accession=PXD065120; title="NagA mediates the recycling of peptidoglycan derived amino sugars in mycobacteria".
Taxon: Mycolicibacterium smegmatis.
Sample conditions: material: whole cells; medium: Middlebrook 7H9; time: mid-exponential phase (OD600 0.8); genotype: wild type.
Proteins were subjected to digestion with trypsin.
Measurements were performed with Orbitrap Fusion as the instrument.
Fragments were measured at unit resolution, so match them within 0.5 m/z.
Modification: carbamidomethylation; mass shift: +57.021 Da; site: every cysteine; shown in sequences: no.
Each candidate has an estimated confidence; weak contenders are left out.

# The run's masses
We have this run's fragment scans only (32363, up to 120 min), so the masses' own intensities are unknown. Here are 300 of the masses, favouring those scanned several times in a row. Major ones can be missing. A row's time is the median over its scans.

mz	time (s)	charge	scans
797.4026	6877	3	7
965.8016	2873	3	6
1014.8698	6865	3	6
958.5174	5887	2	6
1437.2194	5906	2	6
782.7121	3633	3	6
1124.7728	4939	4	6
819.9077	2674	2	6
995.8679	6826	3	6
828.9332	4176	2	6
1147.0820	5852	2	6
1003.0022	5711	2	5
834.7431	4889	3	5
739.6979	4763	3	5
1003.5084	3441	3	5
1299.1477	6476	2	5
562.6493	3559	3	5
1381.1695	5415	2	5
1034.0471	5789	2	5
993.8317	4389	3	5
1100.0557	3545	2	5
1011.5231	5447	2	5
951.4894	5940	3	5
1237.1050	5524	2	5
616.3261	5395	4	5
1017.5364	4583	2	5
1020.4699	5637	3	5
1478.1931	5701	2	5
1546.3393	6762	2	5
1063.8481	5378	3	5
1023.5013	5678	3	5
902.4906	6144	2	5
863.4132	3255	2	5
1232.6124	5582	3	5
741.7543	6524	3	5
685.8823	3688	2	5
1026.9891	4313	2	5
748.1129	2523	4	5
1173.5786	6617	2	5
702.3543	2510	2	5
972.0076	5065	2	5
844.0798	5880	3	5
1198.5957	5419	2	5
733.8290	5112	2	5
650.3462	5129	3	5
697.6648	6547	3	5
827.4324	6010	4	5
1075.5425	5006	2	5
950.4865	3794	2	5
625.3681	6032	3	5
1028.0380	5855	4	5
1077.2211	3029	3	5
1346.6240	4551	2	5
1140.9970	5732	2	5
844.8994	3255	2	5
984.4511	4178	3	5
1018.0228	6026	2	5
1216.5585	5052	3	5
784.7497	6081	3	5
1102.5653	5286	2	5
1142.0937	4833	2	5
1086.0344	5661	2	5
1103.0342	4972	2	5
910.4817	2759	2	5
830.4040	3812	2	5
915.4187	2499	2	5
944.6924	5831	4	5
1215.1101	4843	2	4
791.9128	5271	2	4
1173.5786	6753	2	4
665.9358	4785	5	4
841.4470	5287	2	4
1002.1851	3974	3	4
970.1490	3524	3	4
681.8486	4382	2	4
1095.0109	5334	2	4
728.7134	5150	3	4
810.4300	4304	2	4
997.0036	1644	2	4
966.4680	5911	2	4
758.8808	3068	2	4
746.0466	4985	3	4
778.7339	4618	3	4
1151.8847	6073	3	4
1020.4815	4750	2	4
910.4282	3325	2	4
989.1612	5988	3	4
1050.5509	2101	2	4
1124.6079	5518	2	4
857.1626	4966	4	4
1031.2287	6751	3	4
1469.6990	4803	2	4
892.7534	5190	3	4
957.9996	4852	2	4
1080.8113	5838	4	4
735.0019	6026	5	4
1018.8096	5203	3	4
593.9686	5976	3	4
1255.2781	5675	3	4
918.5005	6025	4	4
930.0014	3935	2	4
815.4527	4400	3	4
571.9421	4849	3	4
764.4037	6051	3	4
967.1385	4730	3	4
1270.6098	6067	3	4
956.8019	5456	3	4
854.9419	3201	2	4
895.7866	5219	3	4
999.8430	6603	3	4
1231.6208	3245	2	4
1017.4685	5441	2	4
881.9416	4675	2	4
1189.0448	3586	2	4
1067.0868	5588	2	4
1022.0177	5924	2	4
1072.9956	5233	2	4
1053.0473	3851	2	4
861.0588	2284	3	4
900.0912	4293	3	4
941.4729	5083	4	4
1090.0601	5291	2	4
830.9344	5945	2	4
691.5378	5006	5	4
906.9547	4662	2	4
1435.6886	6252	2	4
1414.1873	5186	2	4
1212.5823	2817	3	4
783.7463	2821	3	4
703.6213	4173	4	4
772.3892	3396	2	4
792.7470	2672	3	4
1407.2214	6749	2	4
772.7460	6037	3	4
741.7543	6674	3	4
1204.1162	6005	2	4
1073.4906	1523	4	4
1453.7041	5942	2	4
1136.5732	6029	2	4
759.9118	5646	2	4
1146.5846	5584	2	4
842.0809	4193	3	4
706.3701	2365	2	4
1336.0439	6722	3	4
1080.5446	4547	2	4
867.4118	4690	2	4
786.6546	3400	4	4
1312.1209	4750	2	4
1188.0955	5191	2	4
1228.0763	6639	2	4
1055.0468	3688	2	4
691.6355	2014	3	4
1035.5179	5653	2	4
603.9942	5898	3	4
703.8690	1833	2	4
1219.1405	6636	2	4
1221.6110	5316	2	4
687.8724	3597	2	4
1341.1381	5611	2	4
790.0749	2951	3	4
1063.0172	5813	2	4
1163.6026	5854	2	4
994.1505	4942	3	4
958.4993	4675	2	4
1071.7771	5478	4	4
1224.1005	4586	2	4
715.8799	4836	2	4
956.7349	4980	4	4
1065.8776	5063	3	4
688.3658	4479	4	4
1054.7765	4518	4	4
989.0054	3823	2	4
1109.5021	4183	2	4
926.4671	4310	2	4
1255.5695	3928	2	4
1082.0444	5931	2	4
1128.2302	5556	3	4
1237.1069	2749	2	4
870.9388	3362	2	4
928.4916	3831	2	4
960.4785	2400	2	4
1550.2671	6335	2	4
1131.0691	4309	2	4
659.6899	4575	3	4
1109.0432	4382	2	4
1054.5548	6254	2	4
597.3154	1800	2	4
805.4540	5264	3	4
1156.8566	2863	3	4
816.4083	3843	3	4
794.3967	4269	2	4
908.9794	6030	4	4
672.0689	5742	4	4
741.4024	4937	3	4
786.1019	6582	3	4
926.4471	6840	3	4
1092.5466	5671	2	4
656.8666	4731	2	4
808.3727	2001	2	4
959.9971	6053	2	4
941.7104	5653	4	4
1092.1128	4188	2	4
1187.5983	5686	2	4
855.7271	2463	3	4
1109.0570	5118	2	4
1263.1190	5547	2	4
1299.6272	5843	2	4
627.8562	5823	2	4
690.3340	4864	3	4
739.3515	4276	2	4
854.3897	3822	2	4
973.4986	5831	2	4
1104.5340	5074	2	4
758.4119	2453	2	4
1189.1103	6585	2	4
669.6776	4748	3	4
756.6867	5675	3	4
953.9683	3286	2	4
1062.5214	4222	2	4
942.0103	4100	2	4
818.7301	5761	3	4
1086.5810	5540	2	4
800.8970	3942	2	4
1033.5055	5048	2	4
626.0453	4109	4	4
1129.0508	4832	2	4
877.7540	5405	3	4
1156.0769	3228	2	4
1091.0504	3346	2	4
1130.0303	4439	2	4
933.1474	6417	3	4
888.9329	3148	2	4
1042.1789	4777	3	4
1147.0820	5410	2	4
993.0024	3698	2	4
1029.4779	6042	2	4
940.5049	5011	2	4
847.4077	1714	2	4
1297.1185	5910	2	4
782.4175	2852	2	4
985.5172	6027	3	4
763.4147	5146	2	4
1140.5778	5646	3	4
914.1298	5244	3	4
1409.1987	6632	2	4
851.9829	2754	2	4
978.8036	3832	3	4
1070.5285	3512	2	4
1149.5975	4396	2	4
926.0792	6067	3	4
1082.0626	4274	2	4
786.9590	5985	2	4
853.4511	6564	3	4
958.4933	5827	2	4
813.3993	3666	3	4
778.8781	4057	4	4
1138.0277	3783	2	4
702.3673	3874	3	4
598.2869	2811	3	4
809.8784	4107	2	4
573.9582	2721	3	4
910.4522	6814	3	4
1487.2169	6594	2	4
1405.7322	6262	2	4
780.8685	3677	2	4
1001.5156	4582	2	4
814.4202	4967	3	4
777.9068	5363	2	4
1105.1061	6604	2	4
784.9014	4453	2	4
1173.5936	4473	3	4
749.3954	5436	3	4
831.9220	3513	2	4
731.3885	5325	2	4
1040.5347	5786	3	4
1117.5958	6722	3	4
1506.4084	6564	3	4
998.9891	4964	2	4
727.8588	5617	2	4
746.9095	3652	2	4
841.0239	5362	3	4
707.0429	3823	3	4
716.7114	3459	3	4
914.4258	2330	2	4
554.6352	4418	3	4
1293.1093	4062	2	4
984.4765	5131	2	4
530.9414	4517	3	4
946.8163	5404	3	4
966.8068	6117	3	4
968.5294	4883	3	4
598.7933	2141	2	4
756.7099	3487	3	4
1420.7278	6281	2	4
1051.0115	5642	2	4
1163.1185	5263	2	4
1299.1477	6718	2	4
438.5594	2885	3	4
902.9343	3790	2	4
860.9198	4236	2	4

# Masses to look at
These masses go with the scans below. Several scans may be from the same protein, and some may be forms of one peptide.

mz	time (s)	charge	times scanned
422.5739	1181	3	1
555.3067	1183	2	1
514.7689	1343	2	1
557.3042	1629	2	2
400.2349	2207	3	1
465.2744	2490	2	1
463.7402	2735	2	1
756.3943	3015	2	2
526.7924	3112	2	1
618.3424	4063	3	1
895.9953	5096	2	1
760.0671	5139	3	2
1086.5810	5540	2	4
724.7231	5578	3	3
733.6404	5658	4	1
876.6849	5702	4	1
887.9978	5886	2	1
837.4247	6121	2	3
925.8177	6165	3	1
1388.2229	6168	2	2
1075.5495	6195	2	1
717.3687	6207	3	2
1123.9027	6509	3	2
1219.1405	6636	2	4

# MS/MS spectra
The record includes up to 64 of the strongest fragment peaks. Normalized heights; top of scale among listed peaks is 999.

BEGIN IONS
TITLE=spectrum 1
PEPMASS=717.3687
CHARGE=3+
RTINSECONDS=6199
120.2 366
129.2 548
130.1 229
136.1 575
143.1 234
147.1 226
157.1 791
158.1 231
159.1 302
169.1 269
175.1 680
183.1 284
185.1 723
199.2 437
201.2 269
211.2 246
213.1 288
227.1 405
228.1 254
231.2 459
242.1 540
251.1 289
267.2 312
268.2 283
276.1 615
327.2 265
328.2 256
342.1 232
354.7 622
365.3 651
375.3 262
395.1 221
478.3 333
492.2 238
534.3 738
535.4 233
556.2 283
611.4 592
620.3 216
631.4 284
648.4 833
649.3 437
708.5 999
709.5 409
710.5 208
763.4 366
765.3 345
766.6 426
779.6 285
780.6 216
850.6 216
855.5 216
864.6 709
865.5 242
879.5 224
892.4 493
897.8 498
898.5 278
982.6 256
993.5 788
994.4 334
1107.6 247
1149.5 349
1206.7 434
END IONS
Peptide call: GAFFPPAVLTGVTEDNPVYR (prob. 99%)
Protein: [NADP+] succinate-semialdehyde dehydrogenase (MSMEG_6452, A0R678)
What each peak is: 120.2 immonium F, 129.2 b2, 136.1 immonium Y, 157.1 y1-H2O, 175.1 y1, 276.1 b3, 492.2 b10-H2O^2 or a5, 534.3 y4, 535.4 y4+i, 631.4 y5-NH3, 648.4 y5, 649.3 y5+i, 763.4 y6, 855.5 y16-H2O^2, 864.6 y16^2, 892.4 y7, 898.5 b18-H2O^2 or b18-NH3^2, 993.5 y8, 994.4 y8+i, 1149.5 y10

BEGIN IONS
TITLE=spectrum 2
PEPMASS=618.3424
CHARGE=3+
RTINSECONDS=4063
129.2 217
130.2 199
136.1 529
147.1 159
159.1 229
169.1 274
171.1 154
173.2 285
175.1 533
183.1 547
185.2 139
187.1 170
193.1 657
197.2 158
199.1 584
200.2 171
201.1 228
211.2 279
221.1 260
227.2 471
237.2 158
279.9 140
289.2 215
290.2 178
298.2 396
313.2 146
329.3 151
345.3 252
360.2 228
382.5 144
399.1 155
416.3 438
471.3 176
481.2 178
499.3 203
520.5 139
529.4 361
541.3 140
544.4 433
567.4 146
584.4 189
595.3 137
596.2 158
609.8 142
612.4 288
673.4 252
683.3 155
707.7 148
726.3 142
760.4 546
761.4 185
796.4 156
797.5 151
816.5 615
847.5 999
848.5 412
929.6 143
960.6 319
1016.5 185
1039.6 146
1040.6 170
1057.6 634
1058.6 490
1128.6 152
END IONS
Peptide call: LLAAGEGIAPLSSEQAAVR (prob. 99%)
Protein: [NADP+] succinate-semialdehyde dehydrogenase (MSMEG_6452, A0R678)
What each peak is: 173.2 y3^2, 175.1 y1, 199.1 a2, 227.2 b2, 298.2 b3, 345.3 y3, 399.1 b9^2, 416.3 y4, 520.5 y10-H2O^2, 529.4 y10^2, 544.4 y5, 584.4 a7, 673.4 y6, 760.4 y7, 761.4 y7+i, 796.4 b9, 847.5 y8, 848.5 y8+i, 960.6 y9, 1039.6 y10-H2O, 1040.6 y10-NH3, 1057.6 y10, 1058.6 y10+i, 1128.6 y11

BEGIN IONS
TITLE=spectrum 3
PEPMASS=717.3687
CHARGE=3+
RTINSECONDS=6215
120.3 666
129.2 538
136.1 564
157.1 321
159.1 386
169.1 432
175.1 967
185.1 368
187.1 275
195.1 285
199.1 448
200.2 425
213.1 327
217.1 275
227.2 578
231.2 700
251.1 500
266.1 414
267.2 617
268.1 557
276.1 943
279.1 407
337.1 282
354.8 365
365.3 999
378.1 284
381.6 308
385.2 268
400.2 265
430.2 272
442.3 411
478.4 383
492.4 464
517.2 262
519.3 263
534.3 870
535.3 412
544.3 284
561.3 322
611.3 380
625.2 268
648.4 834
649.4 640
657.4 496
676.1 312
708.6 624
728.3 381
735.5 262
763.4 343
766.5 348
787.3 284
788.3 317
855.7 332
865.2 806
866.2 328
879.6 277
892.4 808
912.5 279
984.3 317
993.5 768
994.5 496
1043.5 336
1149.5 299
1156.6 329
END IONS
Same precursor as scan 1 and at about the same time. Shared peaks include that scan's b3, y1, y4, y5, y6, y7, y8 and y10.
Peptide call: GAFFPPAVLTGVTEDNPVYR (prob. 99%)
Protein: [NADP+] succinate-semialdehyde dehydrogenase (MSMEG_6452, A0R678)
What each peak is: 120.3 immonium F, 129.2 b2, 136.1 immonium Y, 175.1 y1, 276.1 b3, 517.2 y4-NH3, 534.3 y4, 535.3 y4+i, 648.4 y5, 763.4 y6, 787.3 b8, 892.4 y7, 993.5 y8, 994.5 y8+i, 1149.5 y10

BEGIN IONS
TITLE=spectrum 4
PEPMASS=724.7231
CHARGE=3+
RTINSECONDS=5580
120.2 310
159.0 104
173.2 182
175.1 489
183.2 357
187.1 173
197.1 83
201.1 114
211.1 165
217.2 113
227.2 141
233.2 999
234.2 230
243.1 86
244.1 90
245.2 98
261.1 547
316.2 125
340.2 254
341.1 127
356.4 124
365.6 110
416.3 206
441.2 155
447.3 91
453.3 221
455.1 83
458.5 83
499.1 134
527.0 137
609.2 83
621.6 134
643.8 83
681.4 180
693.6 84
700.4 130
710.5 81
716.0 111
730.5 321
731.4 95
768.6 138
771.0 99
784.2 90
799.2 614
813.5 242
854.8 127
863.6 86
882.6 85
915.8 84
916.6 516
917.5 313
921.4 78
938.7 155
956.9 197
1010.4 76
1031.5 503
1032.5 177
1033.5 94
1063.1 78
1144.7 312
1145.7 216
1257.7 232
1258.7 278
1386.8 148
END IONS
Peptide call: FLADEPIELLDGEGSAVIKR (prob. 99%)
Protein: [NADP+] succinate-semialdehyde dehydrogenase (MSMEG_6452, A0R678)
What each peak is: 120.2 immonium F, 175.1 y1, 233.2 a2, 243.1 b2-H2O, 261.1 b2, 416.3 y3, 447.3 b4, 730.5 y7, 731.4 y7+i, 799.2 y15^2, 863.6 y16^2, 916.6 y9, 917.5 y9+i, 921.4 y17^2, 956.9 y18^2, 1010.4 b9-H2O, 1031.5 y10, 1032.5 y10+i, 1144.7 y11, 1145.7 y11+i, 1257.7 y12, 1386.8 y13

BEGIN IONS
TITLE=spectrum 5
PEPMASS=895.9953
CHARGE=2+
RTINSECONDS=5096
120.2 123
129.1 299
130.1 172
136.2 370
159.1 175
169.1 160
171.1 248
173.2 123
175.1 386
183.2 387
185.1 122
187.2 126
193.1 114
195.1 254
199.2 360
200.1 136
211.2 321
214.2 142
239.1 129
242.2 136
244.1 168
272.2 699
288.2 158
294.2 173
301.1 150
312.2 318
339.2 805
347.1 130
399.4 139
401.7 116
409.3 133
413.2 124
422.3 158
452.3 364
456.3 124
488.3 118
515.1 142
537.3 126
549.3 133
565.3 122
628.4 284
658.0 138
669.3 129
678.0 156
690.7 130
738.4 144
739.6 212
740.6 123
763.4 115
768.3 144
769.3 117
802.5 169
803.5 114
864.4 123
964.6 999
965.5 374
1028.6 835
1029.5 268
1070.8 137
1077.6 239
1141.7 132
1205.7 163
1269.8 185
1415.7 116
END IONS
Peptide call: TPLPIQLPEPM(+15.99)AAQLR (prob. 99%)
Protein: DUF3710 domain-containing protein (MSMEG_2766, A0QW09)
What each peak is: 171.1 a2, 175.1 y1, 199.2 b2, 288.2 y2, 294.2 b3-H2O, 312.2 b3, 409.3 b4, 515.1 y9^2, 763.4 b7, 802.5 y7, 803.5 y7+i, 1028.6 y9, 1029.5 y9+i, 1141.7 y10, 1205.7 a11, 1269.8 y11

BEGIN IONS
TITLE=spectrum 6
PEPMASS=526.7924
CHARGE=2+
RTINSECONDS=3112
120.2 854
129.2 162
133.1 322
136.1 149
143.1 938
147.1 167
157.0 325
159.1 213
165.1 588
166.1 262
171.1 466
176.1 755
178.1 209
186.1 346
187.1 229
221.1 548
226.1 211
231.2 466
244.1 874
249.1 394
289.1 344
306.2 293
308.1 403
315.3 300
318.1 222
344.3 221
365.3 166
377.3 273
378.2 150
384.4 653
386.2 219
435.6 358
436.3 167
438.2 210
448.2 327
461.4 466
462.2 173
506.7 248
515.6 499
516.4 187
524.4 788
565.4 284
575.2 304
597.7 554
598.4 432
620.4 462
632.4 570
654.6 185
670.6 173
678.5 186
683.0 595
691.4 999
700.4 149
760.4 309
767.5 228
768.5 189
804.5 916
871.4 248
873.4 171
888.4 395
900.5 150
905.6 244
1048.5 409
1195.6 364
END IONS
Peptide call: FTIAAYAAPK (prob. 99%)
Protein: DUF3710 domain-containing protein (MSMEG_2766, A0QW09)
What each peak is: 129.2 y1-H2O, 136.1 immonium Y, 147.1 y1, 221.1 a2, 226.1 y2-H2O, 231.2 b2-H2O, 244.1 y2, 249.1 b2, 315.3 y3, 344.3 b3-H2O, 386.2 y4, 620.4 y6, 691.4 y7, 804.5 y8, 905.6 y9

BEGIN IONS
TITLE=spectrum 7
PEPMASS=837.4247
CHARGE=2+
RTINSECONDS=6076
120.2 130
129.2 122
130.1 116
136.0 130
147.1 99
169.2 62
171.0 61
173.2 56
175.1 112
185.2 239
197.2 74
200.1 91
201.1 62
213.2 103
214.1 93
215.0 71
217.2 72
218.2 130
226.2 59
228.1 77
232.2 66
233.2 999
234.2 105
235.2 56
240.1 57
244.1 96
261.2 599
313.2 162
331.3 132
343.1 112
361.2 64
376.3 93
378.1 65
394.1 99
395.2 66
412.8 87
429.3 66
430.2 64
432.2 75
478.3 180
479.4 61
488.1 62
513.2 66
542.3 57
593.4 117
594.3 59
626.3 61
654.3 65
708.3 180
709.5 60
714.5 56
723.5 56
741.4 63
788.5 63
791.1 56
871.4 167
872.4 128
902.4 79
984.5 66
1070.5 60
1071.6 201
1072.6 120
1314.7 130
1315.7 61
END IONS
Peptide call: FIVNESIYDDFLAK (prob. 99%)
Protein: [NADP+] succinate-semialdehyde dehydrogenase (MSMEG_6452, A0R678)
What each peak is: 129.2 y1-H2O, 136.0 immonium Y, 147.1 y1, 200.1 y2-H2O, 218.2 y2, 233.2 a2, 244.1 b2-NH3, 261.2 b2, 313.2 y3-H2O, 331.3 y3, 478.3 y4, 479.4 y4+i, 593.4 y5, 594.3 y5+i, 708.3 y6, 871.4 y7, 984.5 y8, 1071.6 y9, 1072.6 y9+i, 1314.7 y11

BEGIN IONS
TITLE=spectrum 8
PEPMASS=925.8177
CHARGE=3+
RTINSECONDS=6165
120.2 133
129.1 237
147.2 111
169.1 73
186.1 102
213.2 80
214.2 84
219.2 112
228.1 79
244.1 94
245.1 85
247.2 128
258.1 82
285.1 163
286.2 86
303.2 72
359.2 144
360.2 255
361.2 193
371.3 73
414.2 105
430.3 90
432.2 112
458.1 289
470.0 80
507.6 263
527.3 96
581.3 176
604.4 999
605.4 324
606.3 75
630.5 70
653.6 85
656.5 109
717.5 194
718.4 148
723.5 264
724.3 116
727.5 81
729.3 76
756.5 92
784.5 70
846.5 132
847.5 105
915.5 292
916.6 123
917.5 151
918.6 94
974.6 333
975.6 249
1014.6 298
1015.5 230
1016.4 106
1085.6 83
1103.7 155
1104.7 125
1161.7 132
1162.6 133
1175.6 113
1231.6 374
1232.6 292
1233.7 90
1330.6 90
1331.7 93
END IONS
Peptide call: VADKIEAGMVFVNAVGAEGAELPFGGVK (prob. 99%)
Protein: [NADP+] succinate-semialdehyde dehydrogenase (MSMEG_6452, A0R678)
What each peak is: 120.2 immonium F, 147.2 y1, 228.1 y2-H2O, 258.1 a3, 303.2 y3, 360.2 y4, 414.2 b4, 527.3 b5, 581.3 b11^2, 604.4 y6, 605.4 y6+i, 656.5 b6, 717.5 y7, 723.5 b14^2, 727.5 b7, 756.5 a8, 784.5 b8, 846.5 y8, 915.5 b9, 916.6 b9+i, 917.5 y9, 918.6 y9+i, 974.6 y10, 975.6 y10+i, 1014.6 b10, 1015.5 b10+i, 1085.6 y11-H2O, 1103.7 y11, 1104.7 y11+i, 1161.7 b11, 1231.6 y13, 1232.6 y13+i, 1330.6 y14, 1331.7 y14+i

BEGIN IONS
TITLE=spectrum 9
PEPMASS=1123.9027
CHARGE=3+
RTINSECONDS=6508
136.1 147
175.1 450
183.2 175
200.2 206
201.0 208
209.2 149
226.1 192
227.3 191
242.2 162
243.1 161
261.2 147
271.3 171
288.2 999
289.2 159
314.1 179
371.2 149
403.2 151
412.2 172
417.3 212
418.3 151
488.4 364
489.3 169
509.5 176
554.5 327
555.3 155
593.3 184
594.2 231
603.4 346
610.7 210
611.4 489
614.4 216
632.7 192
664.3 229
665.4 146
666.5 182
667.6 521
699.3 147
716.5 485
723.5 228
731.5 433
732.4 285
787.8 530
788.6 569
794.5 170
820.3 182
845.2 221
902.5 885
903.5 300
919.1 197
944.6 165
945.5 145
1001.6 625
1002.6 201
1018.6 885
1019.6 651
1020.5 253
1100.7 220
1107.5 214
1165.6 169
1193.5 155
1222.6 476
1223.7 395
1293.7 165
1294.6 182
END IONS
Peptide call: HAPQCPESAELLQLLFLEAGFPQGAYVDIR (prob. 99%)
Protein: [NADP+] succinate-semialdehyde dehydrogenase (MSMEG_6452, A0R678)
What each peak is: 136.1 immonium Y, 175.1 y1, 209.2 b2, 288.2 y2, 403.2 y3, 417.3 b4-NH3, 554.5 b10^2, 594.2 b5, 665.4 y5, 667.6 b12^2, 731.5 b13^2, 787.8 b14^2, 820.3 b7, 1018.6 y9, 1019.6 y9+i, 1107.5 b10, 1165.6 y10, 1222.6 y11, 1223.7 y11+i, 1293.7 y12

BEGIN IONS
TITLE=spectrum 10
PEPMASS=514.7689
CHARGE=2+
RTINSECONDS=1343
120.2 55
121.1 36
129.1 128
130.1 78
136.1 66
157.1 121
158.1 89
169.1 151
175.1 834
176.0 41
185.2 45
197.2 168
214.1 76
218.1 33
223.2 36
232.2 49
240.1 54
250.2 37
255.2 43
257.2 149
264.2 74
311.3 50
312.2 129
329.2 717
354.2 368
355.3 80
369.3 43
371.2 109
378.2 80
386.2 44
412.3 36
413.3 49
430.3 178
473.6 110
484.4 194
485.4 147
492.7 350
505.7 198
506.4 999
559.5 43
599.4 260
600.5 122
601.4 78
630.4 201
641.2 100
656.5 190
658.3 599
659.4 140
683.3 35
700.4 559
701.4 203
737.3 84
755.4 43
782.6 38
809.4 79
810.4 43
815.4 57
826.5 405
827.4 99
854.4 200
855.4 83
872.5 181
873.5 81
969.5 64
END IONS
Peptide call: RGDTPMPVR (prob. 99%)
Protein: DUF3710 domain-containing protein (MSMEG_2766, A0QW09)
What each peak is: 129.1 a1, 157.1 y1-H2O, 175.1 y1, 197.2 b2-NH3, 214.1 b2, 257.2 y2-NH3, 311.3 b3-H2O, 312.2 b3-NH3, 329.2 b3, 354.2 y3-NH3, 355.3 y3-NH3+i, 371.2 y3, 412.3 b4-H2O, 413.3 b4-NH3, 430.3 b4, 505.7 p-H2O^2, 599.4 y5, 600.5 y5+i, 630.4 a6, 658.3 b6, 659.4 b6+i, 683.3 y6-NH3, 700.4 y6, 701.4 y6+i, 737.3 b7-H2O, 755.4 b7, 815.4 y7, 854.4 b8, 872.5 y8, 873.5 y8+i

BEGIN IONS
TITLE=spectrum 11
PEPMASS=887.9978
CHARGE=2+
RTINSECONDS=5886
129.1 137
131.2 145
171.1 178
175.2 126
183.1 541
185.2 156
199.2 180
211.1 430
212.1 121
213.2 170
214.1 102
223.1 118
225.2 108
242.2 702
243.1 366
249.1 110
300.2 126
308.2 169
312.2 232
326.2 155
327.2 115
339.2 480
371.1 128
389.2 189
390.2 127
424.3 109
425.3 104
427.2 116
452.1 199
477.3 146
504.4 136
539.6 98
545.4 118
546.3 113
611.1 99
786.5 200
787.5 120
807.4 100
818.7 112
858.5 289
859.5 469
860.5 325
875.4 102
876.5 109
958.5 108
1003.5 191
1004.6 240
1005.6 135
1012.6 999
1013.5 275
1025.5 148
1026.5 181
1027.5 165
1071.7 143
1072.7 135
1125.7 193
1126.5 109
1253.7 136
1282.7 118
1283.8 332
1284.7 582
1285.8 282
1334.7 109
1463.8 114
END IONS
Relative to scan 5, this peptide measures about 16.00 Da lighter. Shared peaks include scan 5's b2, b3 and y1. Moved by the same mass: scan 5's y7 to 786.5, y9 to 1012.6, y10 to 1125.7, y11 to 1253.7.
Peptide call: TPLPIQLPEPMAAQLR (prob. 99%)
Protein: DUF3710 domain-containing protein (MSMEG_2766, A0QW09)
What each peak is: 171.1 a2, 175.2 y1, 199.2 b2, 312.2 b3, 504.4 b5-H2O, 786.5 y7, 787.5 y7+i, 1012.6 y9, 1013.5 y9+i, 1125.7 y10, 1126.5 y10+i, 1253.7 y11, 1463.8 y13

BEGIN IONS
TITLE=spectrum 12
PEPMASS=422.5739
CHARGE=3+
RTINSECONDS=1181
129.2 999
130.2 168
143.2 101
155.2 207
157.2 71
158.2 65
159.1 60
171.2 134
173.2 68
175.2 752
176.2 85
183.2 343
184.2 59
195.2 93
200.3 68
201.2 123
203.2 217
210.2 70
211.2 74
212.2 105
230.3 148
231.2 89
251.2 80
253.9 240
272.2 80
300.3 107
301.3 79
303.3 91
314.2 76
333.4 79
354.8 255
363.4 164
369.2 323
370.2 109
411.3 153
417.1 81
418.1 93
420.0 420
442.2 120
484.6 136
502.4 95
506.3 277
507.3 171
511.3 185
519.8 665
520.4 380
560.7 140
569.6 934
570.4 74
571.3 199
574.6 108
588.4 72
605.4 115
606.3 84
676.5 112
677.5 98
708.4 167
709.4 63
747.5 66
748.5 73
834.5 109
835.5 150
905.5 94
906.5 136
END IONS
Peptide call: KVAELHEQRR (prob. 99%)
Protein: [NADP+] succinate-semialdehyde dehydrogenase (MSMEG_6452, A0R678)
What each peak is: 175.2 y1, 200.3 a2, 210.2 b2-H2O, 211.2 b2-NH3, 230.3 y3^2, 314.2 y2-NH3, 363.4 y5^2, 420.0 y6^2, 442.2 y3-NH3, 484.6 y7^2, 519.8 y8^2, 569.6 y9^2, 571.3 y4-NH3, 588.4 y4

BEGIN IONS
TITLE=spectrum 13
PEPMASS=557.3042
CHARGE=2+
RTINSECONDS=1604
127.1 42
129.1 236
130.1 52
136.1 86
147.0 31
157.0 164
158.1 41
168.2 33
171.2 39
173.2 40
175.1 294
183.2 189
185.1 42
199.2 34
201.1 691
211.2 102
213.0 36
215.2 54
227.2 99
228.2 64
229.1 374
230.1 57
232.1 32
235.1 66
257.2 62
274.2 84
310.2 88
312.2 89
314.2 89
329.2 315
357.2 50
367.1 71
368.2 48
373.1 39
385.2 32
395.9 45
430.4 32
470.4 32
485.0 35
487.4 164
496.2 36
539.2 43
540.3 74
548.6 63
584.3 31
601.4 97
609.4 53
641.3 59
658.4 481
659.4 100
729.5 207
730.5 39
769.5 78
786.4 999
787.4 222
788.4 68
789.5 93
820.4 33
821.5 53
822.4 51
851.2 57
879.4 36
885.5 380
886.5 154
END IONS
Peptide call: EVVGAGNGGVVR (prob. 99%)
Protein: DUF3710 domain-containing protein (MSMEG_2766, A0QW09)
What each peak is: 175.1 y1, 201.1 a2, 211.2 b2-H2O, 229.1 b2, 257.2 y2-NH3, 274.2 y2, 310.2 b3-H2O, 357.2 a4, 373.1 y3, 385.2 b4, 430.4 y4, 487.4 y5, 584.3 y6-NH3, 601.4 y6, 609.4 b7-H2O, 641.3 y7-NH3, 658.4 y7, 659.4 y7+i, 729.5 y8, 730.5 y8+i, 769.5 y9-NH3, 786.4 y9, 787.4 y9+i, 885.5 y10, 886.5 y10+i

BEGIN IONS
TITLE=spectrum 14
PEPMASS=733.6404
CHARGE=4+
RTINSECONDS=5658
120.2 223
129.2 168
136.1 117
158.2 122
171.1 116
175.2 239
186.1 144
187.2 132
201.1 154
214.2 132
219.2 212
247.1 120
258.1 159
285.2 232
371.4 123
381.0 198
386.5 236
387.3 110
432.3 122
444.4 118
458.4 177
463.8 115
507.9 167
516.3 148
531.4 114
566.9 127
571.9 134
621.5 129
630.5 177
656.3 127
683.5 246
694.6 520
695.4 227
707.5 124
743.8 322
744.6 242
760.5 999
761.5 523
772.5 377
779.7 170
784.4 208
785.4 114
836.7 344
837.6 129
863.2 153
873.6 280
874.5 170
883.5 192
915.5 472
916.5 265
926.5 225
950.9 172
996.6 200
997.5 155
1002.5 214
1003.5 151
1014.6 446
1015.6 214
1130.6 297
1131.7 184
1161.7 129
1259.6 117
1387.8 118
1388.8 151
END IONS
Against scan 8, this peptide measures about 156.10 Da heavier. The peaks in common include that scan's b6, b8, b9, b10 and b11. Shifted by that mass: scan 8's y4 to 516.3 (y5 here), y6 to 760.5 (y7 here), y7 to 873.6 (y8 here), y8 to 1002.5 (y9 here), y10 to 1130.6 (y11 here).
Peptide call: VADKIEAGMVFVNAVGAEGAELPFGGVKR (prob. 99%)
Protein: [NADP+] succinate-semialdehyde dehydrogenase (MSMEG_6452, A0R678)
What each peak is: 120.2 immonium F, 171.1 b2, 175.2 y1, 258.1 a3, 285.2 y2-H2O, 458.4 b9^2, 507.9 b10^2, 516.3 y5, 630.5 y12^2, 656.3 b6, 694.6 y14^2, 743.8 y15^2, 760.5 y7, 761.5 y7+i, 779.7 y16^2, 784.4 b8, 785.4 b8+i, 836.7 y17^2, 873.6 y8, 874.5 y8+i, 915.5 b9, 916.5 b9+i, 996.6 b10-H2O, 1002.5 y9, 1003.5 y9+i, 1014.6 b10, 1015.6 b10+i, 1130.6 y11, 1131.7 y11+i, 1161.7 b11, 1259.6 y12 or y25^2, 1387.8 y14

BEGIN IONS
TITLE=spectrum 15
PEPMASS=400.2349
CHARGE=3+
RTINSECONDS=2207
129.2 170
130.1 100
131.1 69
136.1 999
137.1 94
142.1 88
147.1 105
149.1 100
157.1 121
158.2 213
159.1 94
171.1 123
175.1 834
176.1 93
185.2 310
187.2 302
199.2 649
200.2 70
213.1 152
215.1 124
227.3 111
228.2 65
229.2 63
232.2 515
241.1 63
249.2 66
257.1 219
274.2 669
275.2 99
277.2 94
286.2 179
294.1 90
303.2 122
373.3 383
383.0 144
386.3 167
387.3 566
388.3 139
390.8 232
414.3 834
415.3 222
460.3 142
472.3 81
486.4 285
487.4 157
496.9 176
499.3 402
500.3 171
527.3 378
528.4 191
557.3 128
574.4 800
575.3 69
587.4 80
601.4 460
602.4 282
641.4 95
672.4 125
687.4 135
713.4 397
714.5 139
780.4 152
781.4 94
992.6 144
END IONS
Peptide call: REQLADVIVR (prob. 99%)
Protein: [NADP+] succinate-semialdehyde dehydrogenase (MSMEG_6452, A0R678)
What each peak is: 129.2 a1, 157.1 y1-H2O, 158.2 y1-NH3, 175.1 y1, 257.1 y2-NH3, 274.2 y2, 286.2 b2, 386.3 a3, 387.3 y3, 388.3 y3+i, 414.3 b3, 415.3 b3+i, 486.4 y4, 499.3 a4, 527.3 b4, 601.4 y5, 672.4 y6, 713.4 b6, 714.5 b6+i

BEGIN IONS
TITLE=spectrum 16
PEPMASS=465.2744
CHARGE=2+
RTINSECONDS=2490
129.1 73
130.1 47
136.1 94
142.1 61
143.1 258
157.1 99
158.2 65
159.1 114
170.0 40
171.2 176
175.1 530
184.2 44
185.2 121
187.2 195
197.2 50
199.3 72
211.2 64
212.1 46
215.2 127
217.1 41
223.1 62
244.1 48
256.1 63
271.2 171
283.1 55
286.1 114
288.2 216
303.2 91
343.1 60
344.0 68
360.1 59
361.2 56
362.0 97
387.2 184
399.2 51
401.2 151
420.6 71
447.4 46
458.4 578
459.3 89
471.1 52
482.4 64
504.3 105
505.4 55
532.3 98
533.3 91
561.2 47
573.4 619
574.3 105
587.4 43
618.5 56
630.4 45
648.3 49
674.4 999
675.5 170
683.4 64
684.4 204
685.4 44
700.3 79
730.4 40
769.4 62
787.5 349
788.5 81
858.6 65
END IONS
Peptide call: AALTDAVIR (prob. 99%)
Protein: DUF3710 domain-containing protein (MSMEG_2766, A0QW09)
What each peak is: 143.1 b2, 157.1 y1-H2O, 175.1 y1, 256.1 b3, 271.2 y2-NH3, 288.2 y2, 387.2 y3, 458.4 y4, 459.3 y4+i, 573.4 y5, 574.3 y5+i, 674.4 y6, 675.5 y6+i, 769.4 y7-H2O, 787.5 y7, 788.5 y7+i, 858.6 y8

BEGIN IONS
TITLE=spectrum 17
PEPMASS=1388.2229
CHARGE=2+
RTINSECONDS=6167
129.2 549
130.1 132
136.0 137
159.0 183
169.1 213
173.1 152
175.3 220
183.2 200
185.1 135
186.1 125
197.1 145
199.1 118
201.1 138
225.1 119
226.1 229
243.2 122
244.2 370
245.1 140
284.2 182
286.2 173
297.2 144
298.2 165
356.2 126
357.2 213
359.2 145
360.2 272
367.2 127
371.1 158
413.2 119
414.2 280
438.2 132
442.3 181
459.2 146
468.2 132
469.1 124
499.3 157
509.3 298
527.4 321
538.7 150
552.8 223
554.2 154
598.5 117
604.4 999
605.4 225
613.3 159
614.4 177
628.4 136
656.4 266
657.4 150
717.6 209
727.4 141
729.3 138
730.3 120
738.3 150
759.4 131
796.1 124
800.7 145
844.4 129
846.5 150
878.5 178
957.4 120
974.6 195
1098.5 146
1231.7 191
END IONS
The same neutral mass as scan 8, in a different charge state and at about the same time. The peaks in common include scan 8's b6, b7, y4, y6, y7, y8, y10 and y13.
Peptide call: VADKIEAGMVFVNAVGAEGAELPFGGVK (prob. 90%)
Protein: [NADP+] succinate-semialdehyde dehydrogenase (MSMEG_6452, A0R678)
What each peak is: 129.2 y1-H2O, 286.2 b3, 360.2 y4, 414.2 b4, 499.3 a5, 509.3 b5-H2O, 527.4 b5, 604.4 y6, 605.4 y6+i, 628.4 a6, 656.4 b6, 657.4 b6+i, 717.6 y7, 727.4 b7, 846.5 y8, 974.6 y10, 1231.7 y13

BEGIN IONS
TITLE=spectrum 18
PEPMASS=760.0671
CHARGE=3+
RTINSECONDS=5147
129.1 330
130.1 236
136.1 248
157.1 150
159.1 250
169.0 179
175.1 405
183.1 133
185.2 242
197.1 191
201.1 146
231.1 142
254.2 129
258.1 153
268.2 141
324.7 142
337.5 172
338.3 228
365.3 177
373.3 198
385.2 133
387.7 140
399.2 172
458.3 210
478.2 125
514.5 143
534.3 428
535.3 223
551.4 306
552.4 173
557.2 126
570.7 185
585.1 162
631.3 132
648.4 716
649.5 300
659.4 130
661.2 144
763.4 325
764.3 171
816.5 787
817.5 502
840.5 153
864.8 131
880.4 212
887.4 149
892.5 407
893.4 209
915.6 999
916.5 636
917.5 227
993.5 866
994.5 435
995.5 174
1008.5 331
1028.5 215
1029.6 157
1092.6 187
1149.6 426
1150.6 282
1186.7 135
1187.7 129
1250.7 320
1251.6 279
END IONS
Relative to scan 1, this peptide measures about 128.10 Da heavier. The peaks in common include that scan's y1, y4, y6, y7, y8 and y10.
Peptide call: KGAFFPPAVLTGVTEDNPVYR (prob. 99%)
Protein: [NADP+] succinate-semialdehyde dehydrogenase (MSMEG_6452, A0R678)
What each peak is: 129.1 b3^2, 136.1 immonium Y, 175.1 y1, 324.7 b6^2 or y5^2, 338.3 y2, 373.3 b7^2, 458.3 b9^2, 534.3 y4, 551.4 b5, 585.1 b12-H2O^2, 631.3 b6-NH3 or y5-NH3, 648.4 y5 or b6, 763.4 y6, 764.3 y6+i, 892.5 y7, 893.4 y7+i, 915.6 b9, 916.5 b9+i, 993.5 y8, 994.5 y8+i, 1028.5 b10, 1029.6 b10+i, 1092.6 y9, 1149.6 y10, 1150.6 y10+i, 1186.7 b12, 1250.7 y11, 1251.6 y11+i

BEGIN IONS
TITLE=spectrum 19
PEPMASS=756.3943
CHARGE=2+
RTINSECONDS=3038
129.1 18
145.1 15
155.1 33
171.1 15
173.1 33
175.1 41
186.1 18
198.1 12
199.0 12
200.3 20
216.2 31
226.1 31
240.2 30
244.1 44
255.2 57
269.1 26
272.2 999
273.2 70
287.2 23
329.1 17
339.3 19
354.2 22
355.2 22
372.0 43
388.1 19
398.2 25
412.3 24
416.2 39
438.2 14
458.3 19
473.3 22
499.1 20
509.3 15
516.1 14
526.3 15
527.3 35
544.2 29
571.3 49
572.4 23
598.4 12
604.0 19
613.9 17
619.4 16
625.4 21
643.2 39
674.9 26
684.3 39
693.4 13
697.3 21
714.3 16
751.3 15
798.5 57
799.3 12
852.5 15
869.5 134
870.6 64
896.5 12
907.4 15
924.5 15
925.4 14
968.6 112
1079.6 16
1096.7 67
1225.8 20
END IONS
Peptide call: ATNEQVANIIADPR (prob. 99%)
Protein: [NADP+] succinate-semialdehyde dehydrogenase (MSMEG_6452, A0R678)
What each peak is: 155.1 b2-H2O, 173.1 b2, 175.1 y1, 255.2 y2-NH3, 269.1 b3-H2O, 272.2 y2, 287.2 b3, 398.2 b4-H2O, 416.2 b4, 527.3 b5-NH3, 544.2 b5, 571.3 y5, 572.4 y5+i, 625.4 b6-H2O, 643.2 b6, 684.3 y6, 697.3 b7-NH3, 798.5 y7, 869.5 y8, 870.6 y8+i, 968.6 y9, 1096.7 y10

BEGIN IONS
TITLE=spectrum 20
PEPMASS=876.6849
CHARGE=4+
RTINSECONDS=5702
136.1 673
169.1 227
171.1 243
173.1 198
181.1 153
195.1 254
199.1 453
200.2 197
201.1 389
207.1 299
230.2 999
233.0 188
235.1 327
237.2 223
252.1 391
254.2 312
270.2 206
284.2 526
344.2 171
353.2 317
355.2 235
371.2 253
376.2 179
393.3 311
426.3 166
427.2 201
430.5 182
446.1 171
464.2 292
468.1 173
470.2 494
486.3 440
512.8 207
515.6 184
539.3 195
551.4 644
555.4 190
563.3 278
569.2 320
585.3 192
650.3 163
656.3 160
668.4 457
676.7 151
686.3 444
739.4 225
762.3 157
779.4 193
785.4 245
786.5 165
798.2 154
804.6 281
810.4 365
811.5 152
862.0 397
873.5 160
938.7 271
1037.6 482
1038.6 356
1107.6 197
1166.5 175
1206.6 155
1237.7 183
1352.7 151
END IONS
Peptide call: TQYAVTDPATAEVVATYPTATDAEVQAAIEAAHK (prob. 99%)
Protein: [NADP+] succinate-semialdehyde dehydrogenase (MSMEG_6452, A0R678)
What each peak is: 136.1 immonium Y, 230.2 b2, 284.2 y2, 355.2 y3, 376.2 b3-NH3, 393.3 b3, 426.3 y4, 464.2 b4, 555.4 y5, 563.3 b5, 650.3 y6-H2O, 668.4 y6, 739.4 y7, 762.3 b7-NH3, 779.4 b7, 810.4 y8, 811.5 y8+i, 862.0 y17^2, 938.7 y9, 1037.6 y10, 1038.6 y10+i, 1166.5 y11, 1237.7 y12, 1352.7 y13

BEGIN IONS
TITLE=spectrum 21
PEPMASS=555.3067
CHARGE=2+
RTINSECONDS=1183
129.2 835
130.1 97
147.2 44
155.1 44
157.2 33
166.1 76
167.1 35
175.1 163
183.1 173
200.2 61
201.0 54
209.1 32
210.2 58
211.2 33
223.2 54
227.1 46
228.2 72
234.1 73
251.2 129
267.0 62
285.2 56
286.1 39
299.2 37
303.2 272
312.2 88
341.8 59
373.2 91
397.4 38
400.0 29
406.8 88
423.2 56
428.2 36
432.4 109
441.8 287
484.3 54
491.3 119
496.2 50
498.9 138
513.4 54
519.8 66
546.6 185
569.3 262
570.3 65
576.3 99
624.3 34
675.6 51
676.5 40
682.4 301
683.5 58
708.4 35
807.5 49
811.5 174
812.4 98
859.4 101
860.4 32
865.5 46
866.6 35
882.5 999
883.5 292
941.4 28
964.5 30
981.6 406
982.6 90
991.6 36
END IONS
Relative to scan 12, this peptide measures about 156.10 Da lighter. Shared peaks include scan 12's y1. Moved by the same mass, divided by the ion's charge: that scan's y4 to 432.4 (y3 here), y6^2 to 341.8 (y5^2 here), y8^2 to 441.8 (y7^2 here), y9^2 to 491.3 (y8^2 here).
Peptide call: KVAELHEQR (prob. 99%)
Protein: [NADP+] succinate-semialdehyde dehydrogenase (MSMEG_6452, A0R678)
What each peak is: 157.2 y1-H2O, 175.1 y1, 200.2 a2, 210.2 b2-H2O, 228.2 b2, 299.2 b3, 303.2 y2, 341.8 y5^2, 428.2 b4, 432.4 y3, 441.8 y7^2, 491.3 y8^2, 513.4 a5, 546.6 p-H2O^2, 569.3 y4, 570.3 y4+i, 682.4 y5, 683.5 y5+i, 807.5 b7, 811.5 y6, 812.4 y6+i, 865.5 y7-NH3, 882.5 y7, 883.5 y7+i, 964.5 y8-NH3, 981.6 y8, 982.6 y8+i

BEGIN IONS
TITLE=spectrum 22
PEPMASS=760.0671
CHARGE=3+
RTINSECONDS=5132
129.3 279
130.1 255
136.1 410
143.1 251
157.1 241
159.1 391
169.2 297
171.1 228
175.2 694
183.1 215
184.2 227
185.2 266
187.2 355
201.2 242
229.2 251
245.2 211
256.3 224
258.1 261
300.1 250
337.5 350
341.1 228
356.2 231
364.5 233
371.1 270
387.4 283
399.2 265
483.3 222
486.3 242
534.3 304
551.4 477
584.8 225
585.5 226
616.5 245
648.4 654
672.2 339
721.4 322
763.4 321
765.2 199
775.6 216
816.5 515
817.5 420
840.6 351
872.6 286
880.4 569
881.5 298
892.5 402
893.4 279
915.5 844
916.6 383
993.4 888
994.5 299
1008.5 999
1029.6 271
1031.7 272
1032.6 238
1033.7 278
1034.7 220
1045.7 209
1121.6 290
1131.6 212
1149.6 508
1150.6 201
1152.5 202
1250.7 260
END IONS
Same precursor as scan 18 and at about the same time. The peaks in common include that scan's b9, y1, y4, y6, y7, y8, y10 and y11.
Peptide call: KGAFFPPAVLTGVTEDNPVYR (prob. 99%)
Protein: [NADP+] succinate-semialdehyde dehydrogenase (MSMEG_6452, A0R678)
What each peak is: 129.3 b3^2, 136.1 immonium Y, 157.1 y1-H2O, 169.2 b2-NH3, 175.2 y1, 229.2 a3, 534.3 y4, 551.4 b5, 648.4 y5 or b6, 763.4 y6, 816.5 b8, 892.5 y7, 893.4 y7+i, 915.5 b9, 916.6 b9+i, 993.4 y8, 994.5 y8+i, 1149.6 y10, 1150.6 y10+i, 1250.7 y11

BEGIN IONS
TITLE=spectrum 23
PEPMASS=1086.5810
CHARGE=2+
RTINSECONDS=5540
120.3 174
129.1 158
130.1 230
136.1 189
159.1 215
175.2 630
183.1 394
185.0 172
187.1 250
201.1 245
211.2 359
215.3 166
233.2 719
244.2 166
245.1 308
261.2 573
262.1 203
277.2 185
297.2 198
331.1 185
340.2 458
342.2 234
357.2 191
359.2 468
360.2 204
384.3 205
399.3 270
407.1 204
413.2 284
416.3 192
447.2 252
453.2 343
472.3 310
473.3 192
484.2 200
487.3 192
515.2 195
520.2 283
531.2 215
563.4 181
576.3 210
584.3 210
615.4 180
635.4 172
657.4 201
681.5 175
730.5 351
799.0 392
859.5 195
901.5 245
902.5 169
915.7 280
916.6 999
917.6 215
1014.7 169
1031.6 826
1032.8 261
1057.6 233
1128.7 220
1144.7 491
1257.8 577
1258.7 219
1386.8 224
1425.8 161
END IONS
Same neutral mass as scan 4, in a different charge state. Shared peaks include that scan's y3, y7, y9, y10, y11, y12, y13 and y15^2.
Peptide call: FLADEPIELLDGEGSAVIKR (prob. 99%)
Protein: [NADP+] succinate-semialdehyde dehydrogenase (MSMEG_6452, A0R678)
What each peak is: 175.2 y1, 233.2 a2, 261.2 b2, 399.3 y3-NH3, 416.3 y3, 447.2 b4, 576.3 b5, 730.5 y7, 799.0 y15^2, 859.5 y8, 916.6 y9, 917.6 y9+i, 1031.6 y10, 1032.8 y10+i, 1144.7 y11, 1257.8 y12, 1258.7 y12+i, 1386.8 y13

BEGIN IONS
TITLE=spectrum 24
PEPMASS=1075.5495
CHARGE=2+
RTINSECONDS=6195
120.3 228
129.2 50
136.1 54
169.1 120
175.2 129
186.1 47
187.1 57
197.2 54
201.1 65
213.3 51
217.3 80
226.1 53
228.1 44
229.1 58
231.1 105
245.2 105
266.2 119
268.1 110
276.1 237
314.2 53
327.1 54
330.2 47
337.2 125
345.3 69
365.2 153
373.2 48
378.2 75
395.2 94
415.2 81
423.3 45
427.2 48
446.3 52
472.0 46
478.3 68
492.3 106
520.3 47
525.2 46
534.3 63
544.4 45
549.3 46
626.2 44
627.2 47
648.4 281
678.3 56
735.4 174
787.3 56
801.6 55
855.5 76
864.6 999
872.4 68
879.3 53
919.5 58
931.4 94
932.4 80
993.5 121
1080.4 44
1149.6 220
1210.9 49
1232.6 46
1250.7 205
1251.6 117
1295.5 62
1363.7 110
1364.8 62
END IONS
Same neutral mass as scan 1, at another charge and at about the same time. Recurring here: that scan's b2, b3, y1, y4, y5, y8, y10 and y16^2.
Peptide call: GAFFPPAVLTGVTEDNPVYR (prob. 99%)
Protein: [NADP+] succinate-semialdehyde dehydrogenase (MSMEG_6452, A0R678)
What each peak is: 120.3 immonium F, 129.2 b2, 136.1 immonium Y, 175.2 y1, 276.1 b3, 395.2 a4, 423.3 b4, 492.3 a5, 520.3 b5, 534.3 y4, 648.4 y5, 787.3 b8, 864.6 y16^2, 993.5 y8, 1149.6 y10, 1232.6 y11-H2O, 1250.7 y11, 1251.6 y11+i, 1363.7 y12, 1364.8 y12+i

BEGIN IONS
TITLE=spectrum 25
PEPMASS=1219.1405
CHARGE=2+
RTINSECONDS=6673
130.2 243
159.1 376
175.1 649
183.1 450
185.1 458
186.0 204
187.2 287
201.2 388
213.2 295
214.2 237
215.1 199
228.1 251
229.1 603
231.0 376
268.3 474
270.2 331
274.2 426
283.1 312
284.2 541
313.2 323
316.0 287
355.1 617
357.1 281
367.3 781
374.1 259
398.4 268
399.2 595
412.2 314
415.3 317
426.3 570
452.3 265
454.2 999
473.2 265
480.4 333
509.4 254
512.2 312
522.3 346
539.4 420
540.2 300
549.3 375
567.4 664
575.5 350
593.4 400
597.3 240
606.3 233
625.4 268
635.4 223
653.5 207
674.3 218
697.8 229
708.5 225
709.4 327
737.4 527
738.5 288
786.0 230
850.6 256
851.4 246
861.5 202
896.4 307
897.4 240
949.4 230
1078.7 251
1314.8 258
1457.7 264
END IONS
Peptide call: SPIGVLLGIMPWNYPYYQVAR (prob. 98%)
Protein: [NADP+] succinate-semialdehyde dehydrogenase (MSMEG_6452, A0R678)
What each peak is: 159.1 immonium W, 175.1 y1, 185.1 b2, 228.1 y2-H2O, 270.2 a3, 355.1 b4, 454.2 b5, 473.2 y4, 549.3 b6-H2O, 567.4 b6, 709.4 a8, 737.4 b8, 738.5 b8+i, 850.6 b9, 896.4 y7, 1078.7 b11

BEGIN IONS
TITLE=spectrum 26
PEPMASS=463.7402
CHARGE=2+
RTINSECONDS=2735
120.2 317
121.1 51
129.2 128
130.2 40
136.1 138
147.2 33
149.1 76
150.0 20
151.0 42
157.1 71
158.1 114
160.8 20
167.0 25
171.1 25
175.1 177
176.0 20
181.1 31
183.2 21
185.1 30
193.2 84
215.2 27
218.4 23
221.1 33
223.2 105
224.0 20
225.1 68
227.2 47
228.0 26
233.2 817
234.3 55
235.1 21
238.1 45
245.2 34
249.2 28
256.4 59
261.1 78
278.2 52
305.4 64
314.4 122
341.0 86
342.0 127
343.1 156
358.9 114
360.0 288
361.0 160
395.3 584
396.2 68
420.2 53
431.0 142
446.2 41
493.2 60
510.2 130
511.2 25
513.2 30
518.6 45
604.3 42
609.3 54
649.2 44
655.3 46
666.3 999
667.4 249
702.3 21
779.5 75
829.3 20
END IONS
Peptide call: FIGVDGYR (prob. 99%)
Protein: DUF3710 domain-containing protein (MSMEG_2766, A0QW09)
What each peak is: 136.1 immonium Y, 157.1 y1-H2O, 158.1 y1-NH3, 175.1 y1, 233.2 a2, 261.1 b2, 395.3 y3, 396.2 y3+i, 493.2 y4-NH3, 510.2 y4, 511.2 y4+i, 609.3 y5, 666.3 y6, 667.4 y6+i, 779.5 y7

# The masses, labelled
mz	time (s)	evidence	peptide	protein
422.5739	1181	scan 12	KVAELHEQRR	[NADP+] succinate-semialdehyde dehydrogenase (A0R678)
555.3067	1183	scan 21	KVAELHEQR	[NADP+] succinate-semialdehyde dehydrogenase (A0R678)
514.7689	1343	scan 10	RGDTPMPVR	DUF3710 domain-containing protein (A0QW09)
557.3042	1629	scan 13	EVVGAGNGGVVR	DUF3710 domain-containing protein (A0QW09)
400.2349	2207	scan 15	REQLADVIVR	[NADP+] succinate-semialdehyde dehydrogenase (A0R678)
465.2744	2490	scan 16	AALTDAVIR	DUF3710 domain-containing protein (A0QW09)
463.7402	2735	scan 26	FIGVDGYR	DUF3710 domain-containing protein (A0QW09)
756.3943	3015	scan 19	ATNEQVANIIADPR	[NADP+] succinate-semialdehyde dehydrogenase (A0R678)
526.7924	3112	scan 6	FTIAAYAAPK	DUF3710 domain-containing protein (A0QW09)
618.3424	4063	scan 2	LLAAGEGIAPLSSEQAAVR	[NADP+] succinate-semialdehyde dehydrogenase (A0R678)
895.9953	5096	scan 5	TPLPIQLPEPM(+15.99)AAQLR	DUF3710 domain-containing protein (A0QW09)
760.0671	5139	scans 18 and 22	KGAFFPPAVLTGVTEDNPVYR	[NADP+] succinate-semialdehyde dehydrogenase (A0R678)
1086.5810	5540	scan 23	FLADEPIELLDGEGSAVIKR	[NADP+] succinate-semialdehyde dehydrogenase (A0R678)
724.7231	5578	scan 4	FLADEPIELLDGEGSAVIKR	[NADP+] succinate-semialdehyde dehydrogenase (A0R678)
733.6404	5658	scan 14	VADKIEAGMVFVNAVGAEGAELPFGGVKR	[NADP+] succinate-semialdehyde dehydrogenase (A0R678)
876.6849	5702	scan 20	TQYAVTDPATAEVVATYPTATDAEVQAAIEAAHK	[NADP+] succinate-semialdehyde dehydrogenase (A0R678)
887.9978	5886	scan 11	TPLPIQLPEPMAAQLR	DUF3710 domain-containing protein (A0QW09)
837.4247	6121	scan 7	FIVNESIYDDFLAK	[NADP+] succinate-semialdehyde dehydrogenase (A0R678)
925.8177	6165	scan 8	VADKIEAGMVFVNAVGAEGAELPFGGVK	[NADP+] succinate-semialdehyde dehydrogenase (A0R678)
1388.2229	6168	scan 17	VADKIEAGMVFVNAVGAEGAELPFGGVK	[NADP+] succinate-semialdehyde dehydrogenase (A0R678)
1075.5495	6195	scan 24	GAFFPPAVLTGVTEDNPVYR	[NADP+] succinate-semialdehyde dehydrogenase (A0R678)
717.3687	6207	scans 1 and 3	GAFFPPAVLTGVTEDNPVYR	[NADP+] succinate-semialdehyde dehydrogenase (A0R678)
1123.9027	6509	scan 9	HAPQCPESAELLQLLFLEAGFPQGAYVDIR	[NADP+] succinate-semialdehyde dehydrogenase (A0R678)
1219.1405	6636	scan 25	SPIGVLLGIMPWNYPYYQVAR	[NADP+] succinate-semialdehyde dehydrogenase (A0R678)

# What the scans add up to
- Scans 1, 2, 3, 4, 7, 8, 9, 12, 14, 15, 17, 18, 19, 20, 21, 22, 23, 24 and 25: 14 peptides of [NADP+] succinate-semialdehyde dehydrogenase (MSMEG_6452, A0R678). These scans cover residues 4-37, 57-75, 105-145, 161-204, 274-287, 292-310, 332-352 and 397-425 of its 450 residues.
- Scans 5, 6, 10, 11, 13, 16 and 26: 6 peptides of DUF3710 domain-containing protein (MSMEG_2766, A0QW09). These scans cover residues 96-105, 138-157 and 180-213 of its 264 residues.